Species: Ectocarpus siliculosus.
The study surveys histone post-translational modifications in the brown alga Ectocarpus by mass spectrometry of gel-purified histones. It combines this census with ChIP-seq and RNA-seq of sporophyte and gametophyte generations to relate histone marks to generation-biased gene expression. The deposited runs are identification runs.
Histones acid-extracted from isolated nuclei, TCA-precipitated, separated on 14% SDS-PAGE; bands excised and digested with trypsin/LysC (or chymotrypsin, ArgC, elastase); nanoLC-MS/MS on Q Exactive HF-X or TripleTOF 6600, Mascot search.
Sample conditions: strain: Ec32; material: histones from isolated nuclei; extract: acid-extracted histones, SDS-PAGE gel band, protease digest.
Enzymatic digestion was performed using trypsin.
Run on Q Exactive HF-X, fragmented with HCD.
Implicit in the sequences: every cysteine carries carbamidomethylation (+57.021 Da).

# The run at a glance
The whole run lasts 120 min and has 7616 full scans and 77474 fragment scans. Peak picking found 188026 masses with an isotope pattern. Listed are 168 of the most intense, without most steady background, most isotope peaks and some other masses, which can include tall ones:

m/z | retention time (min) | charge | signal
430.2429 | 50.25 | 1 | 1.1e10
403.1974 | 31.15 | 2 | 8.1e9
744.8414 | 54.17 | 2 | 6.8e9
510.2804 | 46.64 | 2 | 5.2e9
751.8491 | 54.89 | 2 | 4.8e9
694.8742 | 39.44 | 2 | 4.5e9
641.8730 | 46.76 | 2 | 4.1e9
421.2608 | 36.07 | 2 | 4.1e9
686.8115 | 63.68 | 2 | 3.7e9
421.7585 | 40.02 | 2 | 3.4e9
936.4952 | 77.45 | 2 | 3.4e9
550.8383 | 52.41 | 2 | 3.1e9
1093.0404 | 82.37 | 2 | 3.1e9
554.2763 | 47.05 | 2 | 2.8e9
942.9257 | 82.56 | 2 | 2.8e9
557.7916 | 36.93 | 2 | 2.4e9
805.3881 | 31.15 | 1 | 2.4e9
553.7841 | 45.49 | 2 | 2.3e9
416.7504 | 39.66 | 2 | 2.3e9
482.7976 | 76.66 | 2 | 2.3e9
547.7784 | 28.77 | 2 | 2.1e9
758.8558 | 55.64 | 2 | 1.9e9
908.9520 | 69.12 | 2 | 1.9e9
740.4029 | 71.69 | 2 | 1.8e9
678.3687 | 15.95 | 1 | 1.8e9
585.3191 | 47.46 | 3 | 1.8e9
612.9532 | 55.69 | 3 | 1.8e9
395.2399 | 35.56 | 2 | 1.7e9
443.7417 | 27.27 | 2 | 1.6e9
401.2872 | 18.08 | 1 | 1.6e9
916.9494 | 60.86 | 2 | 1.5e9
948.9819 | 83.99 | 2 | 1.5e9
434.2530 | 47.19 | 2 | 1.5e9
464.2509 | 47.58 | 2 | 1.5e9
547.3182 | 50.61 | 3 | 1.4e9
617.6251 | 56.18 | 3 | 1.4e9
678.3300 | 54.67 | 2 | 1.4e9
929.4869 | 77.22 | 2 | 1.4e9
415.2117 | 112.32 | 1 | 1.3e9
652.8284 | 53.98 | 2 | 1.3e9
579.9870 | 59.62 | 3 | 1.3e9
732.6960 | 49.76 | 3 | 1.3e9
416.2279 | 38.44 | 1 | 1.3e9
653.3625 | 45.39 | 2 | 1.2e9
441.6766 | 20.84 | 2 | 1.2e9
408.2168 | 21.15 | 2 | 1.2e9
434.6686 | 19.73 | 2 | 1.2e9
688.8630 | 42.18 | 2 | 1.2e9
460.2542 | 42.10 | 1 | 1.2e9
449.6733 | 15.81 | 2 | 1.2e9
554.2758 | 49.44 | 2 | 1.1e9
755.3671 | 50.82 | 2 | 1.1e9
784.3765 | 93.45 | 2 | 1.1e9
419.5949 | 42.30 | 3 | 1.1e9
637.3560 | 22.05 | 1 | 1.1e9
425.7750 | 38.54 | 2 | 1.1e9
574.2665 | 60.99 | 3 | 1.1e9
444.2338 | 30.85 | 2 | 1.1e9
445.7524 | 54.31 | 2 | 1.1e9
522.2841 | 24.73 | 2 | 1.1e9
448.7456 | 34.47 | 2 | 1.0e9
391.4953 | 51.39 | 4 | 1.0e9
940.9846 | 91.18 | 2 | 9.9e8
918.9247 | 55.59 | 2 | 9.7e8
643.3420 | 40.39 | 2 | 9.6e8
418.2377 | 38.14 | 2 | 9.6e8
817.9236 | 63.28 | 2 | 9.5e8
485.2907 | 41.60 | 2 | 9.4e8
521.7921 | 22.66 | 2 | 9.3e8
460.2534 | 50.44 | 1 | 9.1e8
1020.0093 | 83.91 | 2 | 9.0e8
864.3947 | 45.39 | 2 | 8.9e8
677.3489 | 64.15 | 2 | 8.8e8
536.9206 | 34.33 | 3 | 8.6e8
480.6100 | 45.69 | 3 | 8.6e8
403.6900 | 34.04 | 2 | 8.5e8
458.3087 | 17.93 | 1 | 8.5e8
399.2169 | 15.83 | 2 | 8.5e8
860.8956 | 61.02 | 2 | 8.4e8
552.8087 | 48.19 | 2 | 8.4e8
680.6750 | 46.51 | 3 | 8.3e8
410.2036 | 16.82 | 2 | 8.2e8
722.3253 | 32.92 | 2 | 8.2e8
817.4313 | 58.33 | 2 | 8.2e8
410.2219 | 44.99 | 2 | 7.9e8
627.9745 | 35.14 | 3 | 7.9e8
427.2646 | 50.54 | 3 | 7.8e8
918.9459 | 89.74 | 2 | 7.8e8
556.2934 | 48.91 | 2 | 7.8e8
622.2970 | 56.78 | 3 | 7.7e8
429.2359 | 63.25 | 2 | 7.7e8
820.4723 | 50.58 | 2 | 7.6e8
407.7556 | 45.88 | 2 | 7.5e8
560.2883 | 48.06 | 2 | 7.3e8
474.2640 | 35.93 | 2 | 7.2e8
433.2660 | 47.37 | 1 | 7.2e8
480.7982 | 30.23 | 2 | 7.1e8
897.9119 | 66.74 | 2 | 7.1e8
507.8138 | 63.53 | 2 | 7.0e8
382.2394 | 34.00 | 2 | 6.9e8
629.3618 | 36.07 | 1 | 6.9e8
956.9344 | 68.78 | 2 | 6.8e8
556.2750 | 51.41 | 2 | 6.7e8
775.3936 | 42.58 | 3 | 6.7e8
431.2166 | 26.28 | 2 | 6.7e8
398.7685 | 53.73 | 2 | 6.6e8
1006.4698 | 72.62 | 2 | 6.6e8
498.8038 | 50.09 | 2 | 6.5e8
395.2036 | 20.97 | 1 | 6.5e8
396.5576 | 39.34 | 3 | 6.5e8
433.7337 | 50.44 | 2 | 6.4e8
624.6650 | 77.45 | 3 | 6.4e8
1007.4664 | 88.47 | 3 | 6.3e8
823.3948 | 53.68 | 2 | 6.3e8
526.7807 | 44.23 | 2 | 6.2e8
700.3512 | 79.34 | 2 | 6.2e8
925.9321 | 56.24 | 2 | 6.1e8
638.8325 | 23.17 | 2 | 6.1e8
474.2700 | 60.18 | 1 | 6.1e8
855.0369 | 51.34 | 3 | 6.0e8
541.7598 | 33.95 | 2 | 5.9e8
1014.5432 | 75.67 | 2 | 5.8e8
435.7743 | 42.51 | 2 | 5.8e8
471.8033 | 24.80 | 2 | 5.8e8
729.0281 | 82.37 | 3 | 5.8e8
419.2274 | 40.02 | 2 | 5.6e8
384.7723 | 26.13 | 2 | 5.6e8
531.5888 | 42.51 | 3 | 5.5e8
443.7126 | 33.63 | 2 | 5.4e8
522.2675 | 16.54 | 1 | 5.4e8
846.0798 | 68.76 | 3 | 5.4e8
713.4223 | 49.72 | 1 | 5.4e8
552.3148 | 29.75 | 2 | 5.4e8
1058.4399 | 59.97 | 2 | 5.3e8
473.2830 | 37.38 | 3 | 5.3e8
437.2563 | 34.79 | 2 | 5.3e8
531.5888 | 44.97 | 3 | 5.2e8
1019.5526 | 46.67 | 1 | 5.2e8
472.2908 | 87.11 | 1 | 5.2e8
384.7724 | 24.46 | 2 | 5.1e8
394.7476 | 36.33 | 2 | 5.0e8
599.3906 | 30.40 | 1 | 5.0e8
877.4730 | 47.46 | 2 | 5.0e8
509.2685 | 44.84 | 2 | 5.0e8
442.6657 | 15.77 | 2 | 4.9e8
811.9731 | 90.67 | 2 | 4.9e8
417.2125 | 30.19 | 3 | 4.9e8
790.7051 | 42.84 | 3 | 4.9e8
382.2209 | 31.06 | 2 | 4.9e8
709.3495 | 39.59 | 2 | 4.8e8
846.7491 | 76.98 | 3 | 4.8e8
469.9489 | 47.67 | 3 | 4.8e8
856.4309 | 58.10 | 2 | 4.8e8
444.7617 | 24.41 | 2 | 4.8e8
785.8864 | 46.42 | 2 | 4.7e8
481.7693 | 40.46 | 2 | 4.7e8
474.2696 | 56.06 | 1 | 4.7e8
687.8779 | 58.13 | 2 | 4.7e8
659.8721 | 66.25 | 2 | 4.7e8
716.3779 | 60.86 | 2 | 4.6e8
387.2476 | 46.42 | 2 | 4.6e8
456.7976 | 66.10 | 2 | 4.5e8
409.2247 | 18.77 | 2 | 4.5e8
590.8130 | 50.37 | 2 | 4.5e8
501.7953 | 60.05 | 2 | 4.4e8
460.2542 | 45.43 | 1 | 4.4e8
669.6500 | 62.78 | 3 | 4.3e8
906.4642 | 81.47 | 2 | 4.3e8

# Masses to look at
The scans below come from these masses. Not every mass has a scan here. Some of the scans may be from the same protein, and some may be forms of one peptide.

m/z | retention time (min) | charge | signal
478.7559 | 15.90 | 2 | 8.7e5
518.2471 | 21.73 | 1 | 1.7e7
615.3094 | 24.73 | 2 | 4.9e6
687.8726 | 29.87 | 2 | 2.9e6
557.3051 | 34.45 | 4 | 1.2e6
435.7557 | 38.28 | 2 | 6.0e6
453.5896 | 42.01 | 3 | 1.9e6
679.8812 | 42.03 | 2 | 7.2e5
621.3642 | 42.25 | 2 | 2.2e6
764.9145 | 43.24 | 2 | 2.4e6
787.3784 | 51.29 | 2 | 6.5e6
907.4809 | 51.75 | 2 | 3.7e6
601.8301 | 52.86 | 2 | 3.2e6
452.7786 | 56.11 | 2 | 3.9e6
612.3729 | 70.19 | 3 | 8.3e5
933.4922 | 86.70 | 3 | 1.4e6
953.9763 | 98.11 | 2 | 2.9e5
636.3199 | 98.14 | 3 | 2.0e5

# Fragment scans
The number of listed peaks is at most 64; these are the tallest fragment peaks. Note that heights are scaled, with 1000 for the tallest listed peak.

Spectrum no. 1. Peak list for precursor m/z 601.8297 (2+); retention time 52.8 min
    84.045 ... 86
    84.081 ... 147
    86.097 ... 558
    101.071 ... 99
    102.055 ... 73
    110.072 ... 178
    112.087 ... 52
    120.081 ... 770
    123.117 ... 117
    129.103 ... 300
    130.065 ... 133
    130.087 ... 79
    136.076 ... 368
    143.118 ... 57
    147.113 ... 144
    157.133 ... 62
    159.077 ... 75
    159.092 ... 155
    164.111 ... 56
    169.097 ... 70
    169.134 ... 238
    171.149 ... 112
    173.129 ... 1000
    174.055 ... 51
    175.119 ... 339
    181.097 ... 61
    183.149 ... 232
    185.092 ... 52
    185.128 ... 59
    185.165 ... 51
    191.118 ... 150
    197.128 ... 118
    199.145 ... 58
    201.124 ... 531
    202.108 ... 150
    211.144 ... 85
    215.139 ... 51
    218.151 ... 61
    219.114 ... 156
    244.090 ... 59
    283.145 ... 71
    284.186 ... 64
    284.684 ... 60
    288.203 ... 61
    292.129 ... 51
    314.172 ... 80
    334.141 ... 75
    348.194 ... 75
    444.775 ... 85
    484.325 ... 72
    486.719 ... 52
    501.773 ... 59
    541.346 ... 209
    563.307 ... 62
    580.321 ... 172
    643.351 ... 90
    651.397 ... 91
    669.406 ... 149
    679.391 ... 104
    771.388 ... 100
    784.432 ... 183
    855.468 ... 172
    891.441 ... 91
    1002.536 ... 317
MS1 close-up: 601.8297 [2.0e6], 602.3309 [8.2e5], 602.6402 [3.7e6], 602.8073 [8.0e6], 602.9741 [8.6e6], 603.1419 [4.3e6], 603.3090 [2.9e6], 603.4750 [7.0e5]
Best hit: TVFADQGPVLR 0.99
Assignments: a2 (173.129), Imm-F (120.081), Imm-L/I (86.097), b2 (201.124), y1 (175.119), y9 (1002.536), internal-PV-CO (169.134), y5 (541.346), y7 (784.432), y8 (855.468), internal-FA (219.114), internal-FA-CO (191.118), y6 (669.406), internal-PV (197.128), Imm-Q (101.071), Imm-Q-NH3 (84.045), internal-FAD (334.141), b3 (348.194), y4 (484.325), y2 (288.203), y9^2+ (501.773), Imm-R-NH3 (112.087)

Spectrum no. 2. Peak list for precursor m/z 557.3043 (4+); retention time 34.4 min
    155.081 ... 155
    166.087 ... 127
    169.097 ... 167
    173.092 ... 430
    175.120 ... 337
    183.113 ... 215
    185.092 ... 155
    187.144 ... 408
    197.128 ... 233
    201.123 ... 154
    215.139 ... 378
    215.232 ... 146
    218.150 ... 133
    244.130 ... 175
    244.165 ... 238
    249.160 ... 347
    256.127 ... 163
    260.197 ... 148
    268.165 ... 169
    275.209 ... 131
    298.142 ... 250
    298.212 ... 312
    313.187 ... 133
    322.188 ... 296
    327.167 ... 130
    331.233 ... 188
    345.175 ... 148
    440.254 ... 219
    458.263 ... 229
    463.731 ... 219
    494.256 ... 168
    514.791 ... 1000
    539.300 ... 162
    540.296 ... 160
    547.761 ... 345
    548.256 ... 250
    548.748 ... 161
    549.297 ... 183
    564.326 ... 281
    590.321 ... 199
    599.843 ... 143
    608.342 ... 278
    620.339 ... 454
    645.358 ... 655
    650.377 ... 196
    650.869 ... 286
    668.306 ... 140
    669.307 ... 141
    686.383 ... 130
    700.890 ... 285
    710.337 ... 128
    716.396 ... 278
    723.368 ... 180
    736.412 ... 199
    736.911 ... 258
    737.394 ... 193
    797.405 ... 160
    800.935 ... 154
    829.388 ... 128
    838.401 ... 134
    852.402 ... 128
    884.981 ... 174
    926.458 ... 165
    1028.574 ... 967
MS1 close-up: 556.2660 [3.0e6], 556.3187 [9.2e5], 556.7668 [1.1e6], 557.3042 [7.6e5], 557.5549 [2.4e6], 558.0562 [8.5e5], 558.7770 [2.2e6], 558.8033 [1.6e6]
Best hit: LTAATPAEATTAVPSKAPGSEKK 0.99
Assignments: y10^2+ (514.791), y10 (1028.574), y6 (645.358), internal-TA (173.092), a2 (187.144), b2 (215.139), y14^2+ (700.890), y11^2+ (564.326), y7 (716.396), b7-H2O (608.342), y15^2+ isotope (736.911), internal-PAE (298.142), b2-H2O (197.128), b5 (458.263), b5-H2O (440.254), y18^3+ (590.321), y15^2+ (736.412), y13^2+ (650.377), b8-H2O (737.394), internal-TAA (244.130), y18^2+ (884.981), b3-H2O (268.165), internal-PA (169.097), internal-PS (185.092), internal-PG (155.081), y16^2+ (800.935), internal-SEK (345.175), y12^2+ (599.843), internal-PSK (313.187), y2 (275.209), internal-SEK-H2O (327.167)

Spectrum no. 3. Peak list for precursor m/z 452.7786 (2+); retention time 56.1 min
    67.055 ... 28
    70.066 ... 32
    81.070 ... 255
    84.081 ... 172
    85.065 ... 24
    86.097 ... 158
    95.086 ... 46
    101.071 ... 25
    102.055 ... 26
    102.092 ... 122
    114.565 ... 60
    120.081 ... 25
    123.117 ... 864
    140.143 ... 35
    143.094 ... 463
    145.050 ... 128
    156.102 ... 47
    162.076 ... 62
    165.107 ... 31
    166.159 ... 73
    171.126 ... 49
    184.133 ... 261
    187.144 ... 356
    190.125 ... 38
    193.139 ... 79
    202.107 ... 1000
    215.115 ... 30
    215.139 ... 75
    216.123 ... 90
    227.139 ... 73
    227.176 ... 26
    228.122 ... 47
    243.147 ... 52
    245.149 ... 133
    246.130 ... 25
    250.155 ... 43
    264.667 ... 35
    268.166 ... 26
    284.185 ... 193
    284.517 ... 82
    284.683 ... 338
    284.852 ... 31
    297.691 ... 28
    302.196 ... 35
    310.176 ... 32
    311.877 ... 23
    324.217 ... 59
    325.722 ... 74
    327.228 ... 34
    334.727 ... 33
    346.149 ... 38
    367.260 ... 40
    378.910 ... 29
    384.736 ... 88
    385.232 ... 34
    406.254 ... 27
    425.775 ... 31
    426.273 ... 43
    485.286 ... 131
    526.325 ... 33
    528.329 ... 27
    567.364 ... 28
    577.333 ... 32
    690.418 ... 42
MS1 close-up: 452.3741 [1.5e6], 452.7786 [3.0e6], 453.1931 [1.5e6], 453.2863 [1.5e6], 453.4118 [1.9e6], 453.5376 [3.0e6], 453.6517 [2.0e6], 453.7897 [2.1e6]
Best hit: TLLGPLYK 0.90
Assignments: a2 (187.144), Imm-K-NH3 (84.081), Imm-L/I (86.097), b2 (215.139), y6 (690.418), y2 (310.176), Imm-P (70.066), y5 (577.333)

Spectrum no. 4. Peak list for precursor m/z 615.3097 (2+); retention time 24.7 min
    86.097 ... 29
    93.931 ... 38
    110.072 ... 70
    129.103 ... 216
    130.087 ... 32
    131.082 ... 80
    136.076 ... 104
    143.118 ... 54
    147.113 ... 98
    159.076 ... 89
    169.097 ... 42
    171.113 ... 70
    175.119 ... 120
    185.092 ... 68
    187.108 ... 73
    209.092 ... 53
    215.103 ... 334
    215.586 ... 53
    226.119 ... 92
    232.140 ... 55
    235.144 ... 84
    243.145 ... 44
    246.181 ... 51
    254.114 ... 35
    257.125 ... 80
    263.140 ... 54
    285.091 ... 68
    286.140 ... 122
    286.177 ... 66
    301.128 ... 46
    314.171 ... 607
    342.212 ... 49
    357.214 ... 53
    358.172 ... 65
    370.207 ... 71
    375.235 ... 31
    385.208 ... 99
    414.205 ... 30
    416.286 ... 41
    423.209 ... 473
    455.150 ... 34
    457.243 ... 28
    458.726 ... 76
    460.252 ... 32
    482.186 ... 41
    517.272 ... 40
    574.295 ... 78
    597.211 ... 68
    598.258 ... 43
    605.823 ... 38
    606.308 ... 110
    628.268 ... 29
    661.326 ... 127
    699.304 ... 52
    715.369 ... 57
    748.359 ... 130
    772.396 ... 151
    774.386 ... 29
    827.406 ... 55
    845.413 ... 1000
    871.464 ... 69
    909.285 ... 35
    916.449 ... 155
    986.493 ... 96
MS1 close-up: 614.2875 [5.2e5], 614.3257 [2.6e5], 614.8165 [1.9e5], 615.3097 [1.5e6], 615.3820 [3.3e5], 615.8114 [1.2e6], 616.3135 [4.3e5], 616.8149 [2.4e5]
Best hit: VDVAPSSGGGGGAAK 0.99
Assignments: y11 (845.413), b3 (314.171), y11^2+ (423.209), b2 (215.103), y1-H2O (129.103), y12 (916.449), y10 (748.359), y9 (661.326), internal-DVA (286.140), prec-H2O^2+ (606.308), b4 (385.208), y1 (147.113), internal-GGAA (257.125), y8 (574.295), y12^2+ (458.726), a2 (187.108), internal-VA (171.113), internal-PS (185.092), a3 (286.177), internal-VA-CO (143.118), a4 (357.214), internal-AP (169.097), y7 (517.272), y1-NH3 (130.087), y6 (460.252), y11-H2O^2+ (414.205)

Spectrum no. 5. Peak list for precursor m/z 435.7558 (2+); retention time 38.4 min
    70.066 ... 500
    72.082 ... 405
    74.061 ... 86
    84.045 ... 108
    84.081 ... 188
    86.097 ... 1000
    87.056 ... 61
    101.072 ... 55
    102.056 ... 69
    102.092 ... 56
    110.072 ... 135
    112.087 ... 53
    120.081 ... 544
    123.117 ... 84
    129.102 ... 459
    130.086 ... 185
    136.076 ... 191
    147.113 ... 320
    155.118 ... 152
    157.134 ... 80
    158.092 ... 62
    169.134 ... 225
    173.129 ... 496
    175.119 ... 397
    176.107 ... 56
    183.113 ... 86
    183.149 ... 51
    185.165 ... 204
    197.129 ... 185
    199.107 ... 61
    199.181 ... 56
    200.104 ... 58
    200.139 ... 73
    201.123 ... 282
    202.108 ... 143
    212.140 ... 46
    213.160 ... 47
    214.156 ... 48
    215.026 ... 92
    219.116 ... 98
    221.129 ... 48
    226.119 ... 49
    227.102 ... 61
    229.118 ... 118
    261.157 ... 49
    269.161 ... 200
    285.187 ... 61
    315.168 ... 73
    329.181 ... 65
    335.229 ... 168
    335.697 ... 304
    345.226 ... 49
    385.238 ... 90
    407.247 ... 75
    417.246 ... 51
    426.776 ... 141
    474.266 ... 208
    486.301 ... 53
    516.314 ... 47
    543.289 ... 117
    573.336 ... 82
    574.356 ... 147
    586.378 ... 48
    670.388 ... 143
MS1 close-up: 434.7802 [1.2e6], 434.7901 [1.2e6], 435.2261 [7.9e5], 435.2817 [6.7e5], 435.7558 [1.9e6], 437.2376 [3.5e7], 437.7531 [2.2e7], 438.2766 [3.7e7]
Best hit: SIPVEVAR 0.99
Assignments: Imm-L/I (86.097), Imm-P (70.066), a2 (173.129), Imm-V (72.082), y1 (175.119), y6^2+ (335.697), b2 (201.123), internal-PV-CO (169.134), y4 (474.266), internal-PV (197.129), y6 (670.388), internal-VE (229.118), Imm-E-H2O (84.045), b2-H2O (183.113), y5 (573.336), Imm-E (102.056), y1-NH3 (158.092), Imm-R-NH3 (112.087), y3 (345.226)

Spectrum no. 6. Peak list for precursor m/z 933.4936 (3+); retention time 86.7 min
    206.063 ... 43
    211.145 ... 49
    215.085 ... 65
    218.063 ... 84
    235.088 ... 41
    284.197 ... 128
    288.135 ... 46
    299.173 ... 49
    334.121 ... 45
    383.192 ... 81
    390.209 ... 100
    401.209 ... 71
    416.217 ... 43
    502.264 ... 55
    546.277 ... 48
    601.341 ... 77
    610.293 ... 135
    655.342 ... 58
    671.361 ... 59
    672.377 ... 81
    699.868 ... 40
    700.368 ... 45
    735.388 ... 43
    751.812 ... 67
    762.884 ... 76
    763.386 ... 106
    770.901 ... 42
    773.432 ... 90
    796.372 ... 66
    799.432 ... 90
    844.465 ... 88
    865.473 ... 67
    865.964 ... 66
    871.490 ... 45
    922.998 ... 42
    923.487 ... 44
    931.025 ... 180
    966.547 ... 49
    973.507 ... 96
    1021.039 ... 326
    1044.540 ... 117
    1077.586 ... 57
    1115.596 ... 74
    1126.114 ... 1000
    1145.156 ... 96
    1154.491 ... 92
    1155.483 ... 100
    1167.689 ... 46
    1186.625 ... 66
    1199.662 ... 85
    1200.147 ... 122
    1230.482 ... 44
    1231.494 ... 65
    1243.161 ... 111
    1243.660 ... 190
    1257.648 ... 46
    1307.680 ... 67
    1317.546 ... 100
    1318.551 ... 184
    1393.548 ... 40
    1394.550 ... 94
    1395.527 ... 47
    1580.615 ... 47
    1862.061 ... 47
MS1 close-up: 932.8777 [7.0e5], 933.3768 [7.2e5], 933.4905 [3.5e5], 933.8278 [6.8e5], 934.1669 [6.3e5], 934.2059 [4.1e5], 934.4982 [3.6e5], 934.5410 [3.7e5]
Best hit: ALESFPLPVDEERLPGIYQLGPTTR 0.90
Assignments: y20^2+ (1126.114), y18^2+ (1021.039), y22^2+ isotope (1243.660), y22^2+ (1243.161), y21^2+ (1199.662), b4-H2O (383.192), internal-PGIYQL (672.377), b4 (401.209), y23^2+ (1307.680), y15^2+ (865.473), y19^2+ (1077.586), internal-QLG (299.173), b17-H2O^2+ (923.487), y16^2+ (922.998)

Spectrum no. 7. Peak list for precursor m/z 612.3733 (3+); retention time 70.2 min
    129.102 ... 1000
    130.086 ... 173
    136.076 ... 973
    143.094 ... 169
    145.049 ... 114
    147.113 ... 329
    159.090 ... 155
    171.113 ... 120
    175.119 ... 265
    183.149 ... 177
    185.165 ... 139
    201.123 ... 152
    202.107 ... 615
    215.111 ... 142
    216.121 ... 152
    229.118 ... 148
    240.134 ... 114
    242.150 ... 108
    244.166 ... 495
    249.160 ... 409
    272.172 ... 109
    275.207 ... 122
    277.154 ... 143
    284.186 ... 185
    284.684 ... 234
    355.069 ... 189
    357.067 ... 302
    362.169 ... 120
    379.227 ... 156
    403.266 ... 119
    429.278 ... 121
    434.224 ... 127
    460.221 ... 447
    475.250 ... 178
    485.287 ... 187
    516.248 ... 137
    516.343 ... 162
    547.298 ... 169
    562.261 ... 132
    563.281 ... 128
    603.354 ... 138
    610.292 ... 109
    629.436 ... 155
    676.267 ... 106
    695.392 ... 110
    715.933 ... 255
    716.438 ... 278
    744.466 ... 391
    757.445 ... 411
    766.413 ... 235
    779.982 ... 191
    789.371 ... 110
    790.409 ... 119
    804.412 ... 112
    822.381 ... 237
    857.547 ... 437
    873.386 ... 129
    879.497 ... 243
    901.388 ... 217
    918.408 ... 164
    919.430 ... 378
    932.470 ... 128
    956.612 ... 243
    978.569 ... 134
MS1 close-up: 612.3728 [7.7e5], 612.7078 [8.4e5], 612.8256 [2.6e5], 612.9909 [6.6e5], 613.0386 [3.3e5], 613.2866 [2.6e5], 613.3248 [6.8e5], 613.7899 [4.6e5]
Best hit: not identified

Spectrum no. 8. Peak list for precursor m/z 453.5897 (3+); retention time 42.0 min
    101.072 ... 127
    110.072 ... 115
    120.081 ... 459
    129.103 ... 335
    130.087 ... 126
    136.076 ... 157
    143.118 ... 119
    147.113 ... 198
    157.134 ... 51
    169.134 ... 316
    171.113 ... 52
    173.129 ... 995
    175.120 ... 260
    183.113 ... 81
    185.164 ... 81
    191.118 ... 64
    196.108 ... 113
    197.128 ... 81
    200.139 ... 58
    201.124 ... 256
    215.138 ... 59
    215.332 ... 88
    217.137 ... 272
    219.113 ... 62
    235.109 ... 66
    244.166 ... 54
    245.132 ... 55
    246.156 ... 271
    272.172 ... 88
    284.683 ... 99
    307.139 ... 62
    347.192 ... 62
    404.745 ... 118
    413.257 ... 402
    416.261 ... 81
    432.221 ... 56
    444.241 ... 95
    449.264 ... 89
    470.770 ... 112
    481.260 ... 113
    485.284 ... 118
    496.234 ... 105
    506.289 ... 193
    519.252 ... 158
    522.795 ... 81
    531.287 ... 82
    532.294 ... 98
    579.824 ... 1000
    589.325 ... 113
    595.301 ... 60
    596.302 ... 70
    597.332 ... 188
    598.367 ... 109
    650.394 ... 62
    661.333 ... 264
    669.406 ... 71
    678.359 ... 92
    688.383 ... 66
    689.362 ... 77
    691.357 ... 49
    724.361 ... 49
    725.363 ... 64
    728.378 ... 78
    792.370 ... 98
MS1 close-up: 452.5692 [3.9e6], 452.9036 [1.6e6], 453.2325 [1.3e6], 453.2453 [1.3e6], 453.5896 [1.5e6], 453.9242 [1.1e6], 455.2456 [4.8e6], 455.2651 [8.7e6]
Compared with scan 1, the neutral mass is about 156.10 Da heavier. The peaks in common include that scan's b2 and y1. Shifted by that mass, divided by the ion's charge: that scan's y9^2+ to 579.824 (y10^2+ here).
Best hit: TVFADQGPVLRR 0.90
Assignments: y10^2+ (579.824), a2 (173.129), Imm-F (120.081), y7^2+ (413.257), y1 (175.120), b2 (201.124), y9^2+ (506.289), Imm-Q (101.072), y7-NH3^2+ (404.745), y8^2+ (470.770), b2-H2O (183.113)
Probably mixed in: HVGMAVAGLSADAR [z=3] - y2 (246.156), y4 (432.221), b5 (496.234), y5 (519.252), b6 (595.301), y7 (689.362)

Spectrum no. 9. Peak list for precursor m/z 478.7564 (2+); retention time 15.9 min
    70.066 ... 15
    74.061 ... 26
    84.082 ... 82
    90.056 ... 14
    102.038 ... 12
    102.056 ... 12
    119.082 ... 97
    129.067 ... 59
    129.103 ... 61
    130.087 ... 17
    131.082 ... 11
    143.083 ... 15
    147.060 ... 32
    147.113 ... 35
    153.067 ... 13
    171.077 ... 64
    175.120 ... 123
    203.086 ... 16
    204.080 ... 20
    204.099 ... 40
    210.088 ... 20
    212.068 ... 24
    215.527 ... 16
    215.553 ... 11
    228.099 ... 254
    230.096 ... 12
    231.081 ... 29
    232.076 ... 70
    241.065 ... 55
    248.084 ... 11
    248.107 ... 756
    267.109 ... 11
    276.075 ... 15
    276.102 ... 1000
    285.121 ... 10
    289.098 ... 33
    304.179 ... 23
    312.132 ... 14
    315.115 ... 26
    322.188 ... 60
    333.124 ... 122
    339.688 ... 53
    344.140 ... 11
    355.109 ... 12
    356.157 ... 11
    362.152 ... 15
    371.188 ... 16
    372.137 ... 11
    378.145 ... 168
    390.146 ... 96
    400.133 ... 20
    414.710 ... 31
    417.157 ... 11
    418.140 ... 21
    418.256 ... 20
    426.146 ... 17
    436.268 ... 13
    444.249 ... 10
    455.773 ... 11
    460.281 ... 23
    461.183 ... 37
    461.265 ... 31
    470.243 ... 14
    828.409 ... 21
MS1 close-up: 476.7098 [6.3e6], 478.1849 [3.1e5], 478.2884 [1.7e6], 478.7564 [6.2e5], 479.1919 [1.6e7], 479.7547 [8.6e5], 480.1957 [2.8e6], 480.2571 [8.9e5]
Best hit: KPEASPAEK 0.90
Assignments: Imm-K-NH3 (84.082), y1-H2O (129.103), y1 (147.113), y8^2+ (414.710), y8 (828.409), y1-NH3 (130.087), Imm-P (70.066), prec-NH3^2+ (470.243), Imm-E (102.056), y4 (444.249)

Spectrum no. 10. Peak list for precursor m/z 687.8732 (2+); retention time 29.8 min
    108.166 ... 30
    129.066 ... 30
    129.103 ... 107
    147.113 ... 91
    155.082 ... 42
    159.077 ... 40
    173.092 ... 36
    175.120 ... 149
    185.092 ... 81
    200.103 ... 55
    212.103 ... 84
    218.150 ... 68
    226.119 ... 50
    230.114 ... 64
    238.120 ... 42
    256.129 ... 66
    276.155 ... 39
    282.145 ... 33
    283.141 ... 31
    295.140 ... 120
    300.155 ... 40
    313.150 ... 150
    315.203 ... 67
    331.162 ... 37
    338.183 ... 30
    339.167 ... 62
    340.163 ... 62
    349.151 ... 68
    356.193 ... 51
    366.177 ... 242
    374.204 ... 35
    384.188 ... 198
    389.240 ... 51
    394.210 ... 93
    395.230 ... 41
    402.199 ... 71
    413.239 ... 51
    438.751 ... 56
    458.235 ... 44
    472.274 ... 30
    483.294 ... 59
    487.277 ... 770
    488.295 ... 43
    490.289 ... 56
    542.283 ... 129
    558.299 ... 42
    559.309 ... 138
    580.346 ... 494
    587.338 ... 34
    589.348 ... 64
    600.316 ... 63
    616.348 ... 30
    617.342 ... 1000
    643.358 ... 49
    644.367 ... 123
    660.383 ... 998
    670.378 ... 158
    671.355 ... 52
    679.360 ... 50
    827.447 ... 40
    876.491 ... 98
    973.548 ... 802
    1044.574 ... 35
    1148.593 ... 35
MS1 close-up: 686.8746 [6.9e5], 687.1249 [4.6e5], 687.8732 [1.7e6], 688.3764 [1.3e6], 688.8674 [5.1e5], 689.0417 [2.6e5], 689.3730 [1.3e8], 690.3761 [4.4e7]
Best hit: GATTAPPAQPPPAAK 0.99
Assignments: y10 (973.548), y10^2+ (487.277), y6 (580.346), b5-H2O (384.188), b4-H2O (313.150), y1-H2O (129.103), y9 (876.491), internal-PPAQ (394.210), y1 (147.113), b3-H2O (212.103), b5 (402.199), y2 (218.150), b3 (230.114), y5 (483.294), y9^2+ (438.751), prec-NH3^2+ (679.360), b4 (331.162), a5 (374.204), b2 (129.066)

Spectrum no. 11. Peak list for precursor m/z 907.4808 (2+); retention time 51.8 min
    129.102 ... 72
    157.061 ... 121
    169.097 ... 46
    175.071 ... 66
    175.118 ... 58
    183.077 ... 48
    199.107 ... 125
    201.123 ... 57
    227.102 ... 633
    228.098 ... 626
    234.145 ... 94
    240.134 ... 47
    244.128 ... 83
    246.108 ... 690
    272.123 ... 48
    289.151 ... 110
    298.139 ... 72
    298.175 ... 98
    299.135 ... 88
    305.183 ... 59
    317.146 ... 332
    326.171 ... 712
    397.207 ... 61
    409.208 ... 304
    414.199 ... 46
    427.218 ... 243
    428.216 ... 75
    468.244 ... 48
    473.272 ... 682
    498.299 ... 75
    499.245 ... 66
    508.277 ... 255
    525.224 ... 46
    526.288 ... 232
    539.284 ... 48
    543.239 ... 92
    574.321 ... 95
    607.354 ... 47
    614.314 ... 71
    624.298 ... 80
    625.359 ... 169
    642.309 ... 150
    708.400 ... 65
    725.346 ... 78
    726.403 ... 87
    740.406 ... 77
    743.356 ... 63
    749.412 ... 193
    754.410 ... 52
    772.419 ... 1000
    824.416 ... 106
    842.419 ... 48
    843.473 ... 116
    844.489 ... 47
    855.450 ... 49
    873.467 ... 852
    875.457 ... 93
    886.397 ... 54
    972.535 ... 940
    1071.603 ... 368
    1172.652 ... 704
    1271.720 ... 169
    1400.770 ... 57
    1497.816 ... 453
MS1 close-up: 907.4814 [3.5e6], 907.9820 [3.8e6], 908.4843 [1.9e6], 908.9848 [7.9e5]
Best hit: SSAAPEVTVVTPTTPAASK 0.99
Assignments: y8 (772.419), y10 (972.535), y9 (873.467), internal-PEV (326.171), y12 (1172.652), b3 (246.108), y5 (473.272), internal-PE (227.102), b3-H2O (228.098), y15 (1497.816), y11 (1071.603), b4 (317.146), internal-PEVT (427.218), internal-PEVTV (526.288), y15^2+ (749.412), internal-PEVTVV (625.359), y13 (1271.720), b7 (642.309), internal-TP (199.107), b2-H2O (157.061), a4 (289.151), b9-H2O (824.416), internal-VTP (298.175), y6 (574.321), y2 (234.145), b6 (543.239), b4-H2O (299.135), b7-H2O (624.298), b8-H2O (725.346), y15-H2O^2+ (740.406), y1-H2O (129.102), internal-APE (298.139), a7 (614.314), b2 (175.071), b8 (743.356), internal-APEV (397.207), y3 (305.183), internal-VT (201.123), y14 (1400.770), y8-H2O (754.410), y9-H2O (855.450), internal-PTTPA (468.244), b9 (842.419), internal-PTTPAA (539.284), internal-AAP (240.134), b5 (414.199), internal-AP (169.097)

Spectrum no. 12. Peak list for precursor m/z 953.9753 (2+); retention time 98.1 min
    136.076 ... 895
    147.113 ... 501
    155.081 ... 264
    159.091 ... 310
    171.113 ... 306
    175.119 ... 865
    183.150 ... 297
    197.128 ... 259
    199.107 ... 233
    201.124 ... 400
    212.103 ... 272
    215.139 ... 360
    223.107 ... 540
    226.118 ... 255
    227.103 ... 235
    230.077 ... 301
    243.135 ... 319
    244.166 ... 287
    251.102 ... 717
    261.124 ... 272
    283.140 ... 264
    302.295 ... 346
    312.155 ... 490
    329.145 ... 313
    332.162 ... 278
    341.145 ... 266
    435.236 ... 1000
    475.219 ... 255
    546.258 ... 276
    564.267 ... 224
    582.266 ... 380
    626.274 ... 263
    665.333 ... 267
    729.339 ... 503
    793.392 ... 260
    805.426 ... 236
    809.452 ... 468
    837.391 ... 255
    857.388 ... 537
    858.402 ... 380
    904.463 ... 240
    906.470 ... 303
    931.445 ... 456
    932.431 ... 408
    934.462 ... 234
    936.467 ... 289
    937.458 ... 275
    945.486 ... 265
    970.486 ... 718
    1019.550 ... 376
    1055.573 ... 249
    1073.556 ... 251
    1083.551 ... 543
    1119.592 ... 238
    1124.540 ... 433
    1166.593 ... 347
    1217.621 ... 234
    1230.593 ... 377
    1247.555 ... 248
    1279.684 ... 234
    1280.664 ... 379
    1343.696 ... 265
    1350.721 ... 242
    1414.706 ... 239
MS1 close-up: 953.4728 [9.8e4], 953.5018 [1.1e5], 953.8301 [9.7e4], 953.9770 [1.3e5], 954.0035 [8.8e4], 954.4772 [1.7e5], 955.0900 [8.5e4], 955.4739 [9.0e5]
Best hit: SYLEALM[Oxidation]LLQFM[Oxidation]PYR 0.99
Assignments: y3 (435.236), Imm-Y (136.076), y1 (175.119), y7 (970.486), b2 (251.102), y8 (1083.551), a2 (223.107), y6 (857.388), y5 (729.339), y4 (582.266), y9 (1230.593), y9-CH4SO (1166.593), internal-ALM[Oxidation] (332.162), b5-H2O (546.258), b8 (937.458), y10 (1343.696), y6-CH4SO (793.392), b4-H2O (475.219), y11-CH4SO (1350.721), y11 (1414.706), y10-CH4SO (1279.684), b5 (564.267)

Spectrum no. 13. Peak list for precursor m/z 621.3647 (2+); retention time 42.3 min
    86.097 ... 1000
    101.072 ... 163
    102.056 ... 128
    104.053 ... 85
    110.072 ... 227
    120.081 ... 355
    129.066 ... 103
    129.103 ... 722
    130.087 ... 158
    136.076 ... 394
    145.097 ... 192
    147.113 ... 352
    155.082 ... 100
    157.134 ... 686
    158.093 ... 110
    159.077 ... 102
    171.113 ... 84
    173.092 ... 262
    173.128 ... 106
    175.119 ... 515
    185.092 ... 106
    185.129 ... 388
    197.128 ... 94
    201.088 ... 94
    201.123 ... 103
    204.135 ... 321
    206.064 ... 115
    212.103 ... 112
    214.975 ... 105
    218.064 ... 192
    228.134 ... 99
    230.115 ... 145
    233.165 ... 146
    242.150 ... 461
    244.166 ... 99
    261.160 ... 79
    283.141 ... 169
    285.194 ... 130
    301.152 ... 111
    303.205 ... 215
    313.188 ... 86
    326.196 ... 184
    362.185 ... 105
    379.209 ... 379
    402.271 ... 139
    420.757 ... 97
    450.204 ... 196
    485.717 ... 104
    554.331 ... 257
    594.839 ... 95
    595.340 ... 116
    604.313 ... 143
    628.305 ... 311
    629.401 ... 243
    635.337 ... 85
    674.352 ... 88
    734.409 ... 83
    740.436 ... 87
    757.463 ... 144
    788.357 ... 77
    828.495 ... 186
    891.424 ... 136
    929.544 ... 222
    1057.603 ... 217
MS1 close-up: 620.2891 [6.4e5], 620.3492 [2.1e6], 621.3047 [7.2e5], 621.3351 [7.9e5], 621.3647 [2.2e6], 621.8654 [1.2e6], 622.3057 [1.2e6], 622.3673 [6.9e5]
Best hit: ALGATAQGAVVVGK 0.99
Assignments: Imm-L/I (86.097), y1-H2O (129.103), a2 (157.134), b3 (242.150), b2 (185.129), y1 (147.113), y2 (204.135), y7 (629.401), y10 (929.544), y12 (1057.603), y3 (303.205), y9 (828.495), internal-TAQ-H2O (283.141), Imm-Q (101.072), y1-NH3 (130.087), internal-GAT (230.115), y8 (757.463), y4 (402.271), y3-H2O (285.194), internal-GAT-H2O (212.103), internal-TAQ (301.152), internal-GAV (228.134), y8-NH3 (740.436), b4 (313.188)

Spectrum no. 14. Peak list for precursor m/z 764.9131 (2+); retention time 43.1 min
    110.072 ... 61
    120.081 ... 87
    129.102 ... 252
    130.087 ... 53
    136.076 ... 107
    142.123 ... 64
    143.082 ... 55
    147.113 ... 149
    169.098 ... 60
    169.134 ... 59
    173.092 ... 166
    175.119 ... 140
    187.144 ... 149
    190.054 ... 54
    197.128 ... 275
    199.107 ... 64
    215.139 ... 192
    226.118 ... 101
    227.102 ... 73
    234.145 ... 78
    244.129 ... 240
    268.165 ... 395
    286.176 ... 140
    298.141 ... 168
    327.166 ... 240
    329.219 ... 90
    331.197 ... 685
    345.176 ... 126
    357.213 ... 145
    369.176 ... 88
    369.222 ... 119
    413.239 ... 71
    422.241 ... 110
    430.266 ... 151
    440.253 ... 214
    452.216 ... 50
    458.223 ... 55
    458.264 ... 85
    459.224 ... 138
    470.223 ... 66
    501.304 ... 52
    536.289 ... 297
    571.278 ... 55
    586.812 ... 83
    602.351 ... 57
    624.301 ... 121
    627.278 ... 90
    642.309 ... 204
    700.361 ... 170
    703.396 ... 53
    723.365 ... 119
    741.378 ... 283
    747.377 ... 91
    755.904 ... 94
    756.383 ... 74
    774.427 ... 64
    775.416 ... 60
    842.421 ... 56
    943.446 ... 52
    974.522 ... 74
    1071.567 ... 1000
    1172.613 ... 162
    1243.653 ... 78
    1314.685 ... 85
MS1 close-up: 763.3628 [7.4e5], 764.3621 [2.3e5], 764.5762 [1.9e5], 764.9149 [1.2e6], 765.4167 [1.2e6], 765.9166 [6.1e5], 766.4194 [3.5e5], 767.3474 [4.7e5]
Compared with scan 2, this peptide measures about 697.38 Da lighter. Shared peaks include scan 2's b2 and b5. Shifted by that mass, divided by the ion's charge: scan 2's y10 to 331.197 (y3 here), y18^2+ to 536.289 (y11^2+ here).
Best hit: LTAATPAEATTAVPSK 0.99
Assignments: y11 (1071.567), y3 (331.197), b3-H2O (268.165), y11^2+ (536.289), b2-H2O (197.128), y1-H2O (129.102), internal-TAA (244.129), b5-H2O (440.253), b2 (215.139), internal-PAE (298.141), internal-TA (173.092), y12 (1172.613), y4 (430.266), y1 (147.113), a2 (187.144), b4 (357.213), b3 (286.176), internal-TAAT (345.176), internal-TAA-H2O (226.118), prec-H2O^2+ (755.904), a4 (329.219), internal-PAEA (369.176), b5 (458.264), y14 (1314.685), y12^2+ (586.812), y2 (234.145), y13 (1243.653), y10 (974.522), y4-NH3 (413.239), internal-PAEAT (470.223), internal-TP (199.107), internal-PA (169.098), y6 (602.351), internal-AA (143.082), y1-NH3 (130.087), y7 (703.396), y5 (501.304)

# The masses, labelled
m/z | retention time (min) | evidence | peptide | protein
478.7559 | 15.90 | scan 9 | KPEASPAEK | Uncharacterized protein (D7G6H8)
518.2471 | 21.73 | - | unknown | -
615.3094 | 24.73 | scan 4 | VDVAPSSGGGGGAAK | Uncharacterized protein (D7G6H8)
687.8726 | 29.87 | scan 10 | GATTAPPAQPPPAAK | Uncharacterized protein (D7G6H8)
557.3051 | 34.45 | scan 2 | LTAATPAEATTAVPSKAPGSEKK | Uncharacterized protein (D7G6H8)
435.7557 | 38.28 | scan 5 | SIPVEVAR | Uncharacterized protein (D7G6H8)
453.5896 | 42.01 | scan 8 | TVFADQGPVLRR | rpl22
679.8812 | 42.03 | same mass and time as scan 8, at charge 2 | TVFADQGPVLRR | rpl22
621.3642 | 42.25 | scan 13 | ALGATAQGAVVVGK | Uncharacterized protein (D7G6H8)
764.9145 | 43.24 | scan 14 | LTAATPAEATTAVPSK | Uncharacterized protein (D7G6H8)
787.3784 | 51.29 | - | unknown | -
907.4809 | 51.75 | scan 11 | SSAAPEVTVVTPTTPAASK | Uncharacterized protein (D7G6H8)
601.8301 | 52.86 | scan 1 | TVFADQGPVLR | rpl22
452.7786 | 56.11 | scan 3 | TLLGPLYK | Uncharacterized protein (D7G6H8)
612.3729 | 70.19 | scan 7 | unknown | -
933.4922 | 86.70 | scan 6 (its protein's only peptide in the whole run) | ALESFPLPVDEERLPGIYQLGPTTR | Metallo-beta-lactamase domain-containing protein (D7FLY4) (rests on one peptide)
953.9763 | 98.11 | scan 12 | SYLEALM[Oxidation]LLQFM[Oxidation]PYR | rpl22
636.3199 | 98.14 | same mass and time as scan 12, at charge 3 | SYLEALM[Oxidation]LLQFM[Oxidation]PYR | rpl22

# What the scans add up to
- Scans 1, 8 and 12: 3 peptides of Large ribosomal subunit protein uL22c (rpl22, D1J747). These scans cover residues 32-46 and 77-88 of its 115 residues.
- Scans 2, 3, 4, 5, 9, 10, 11, 13 and 14: 9 peptides of Uncharacterized protein (Esi_0075_0023, D7G6H8). These scans cover residues 14-27, 38-53, 78-92, 109-150 and 167-190 of its 227 residues.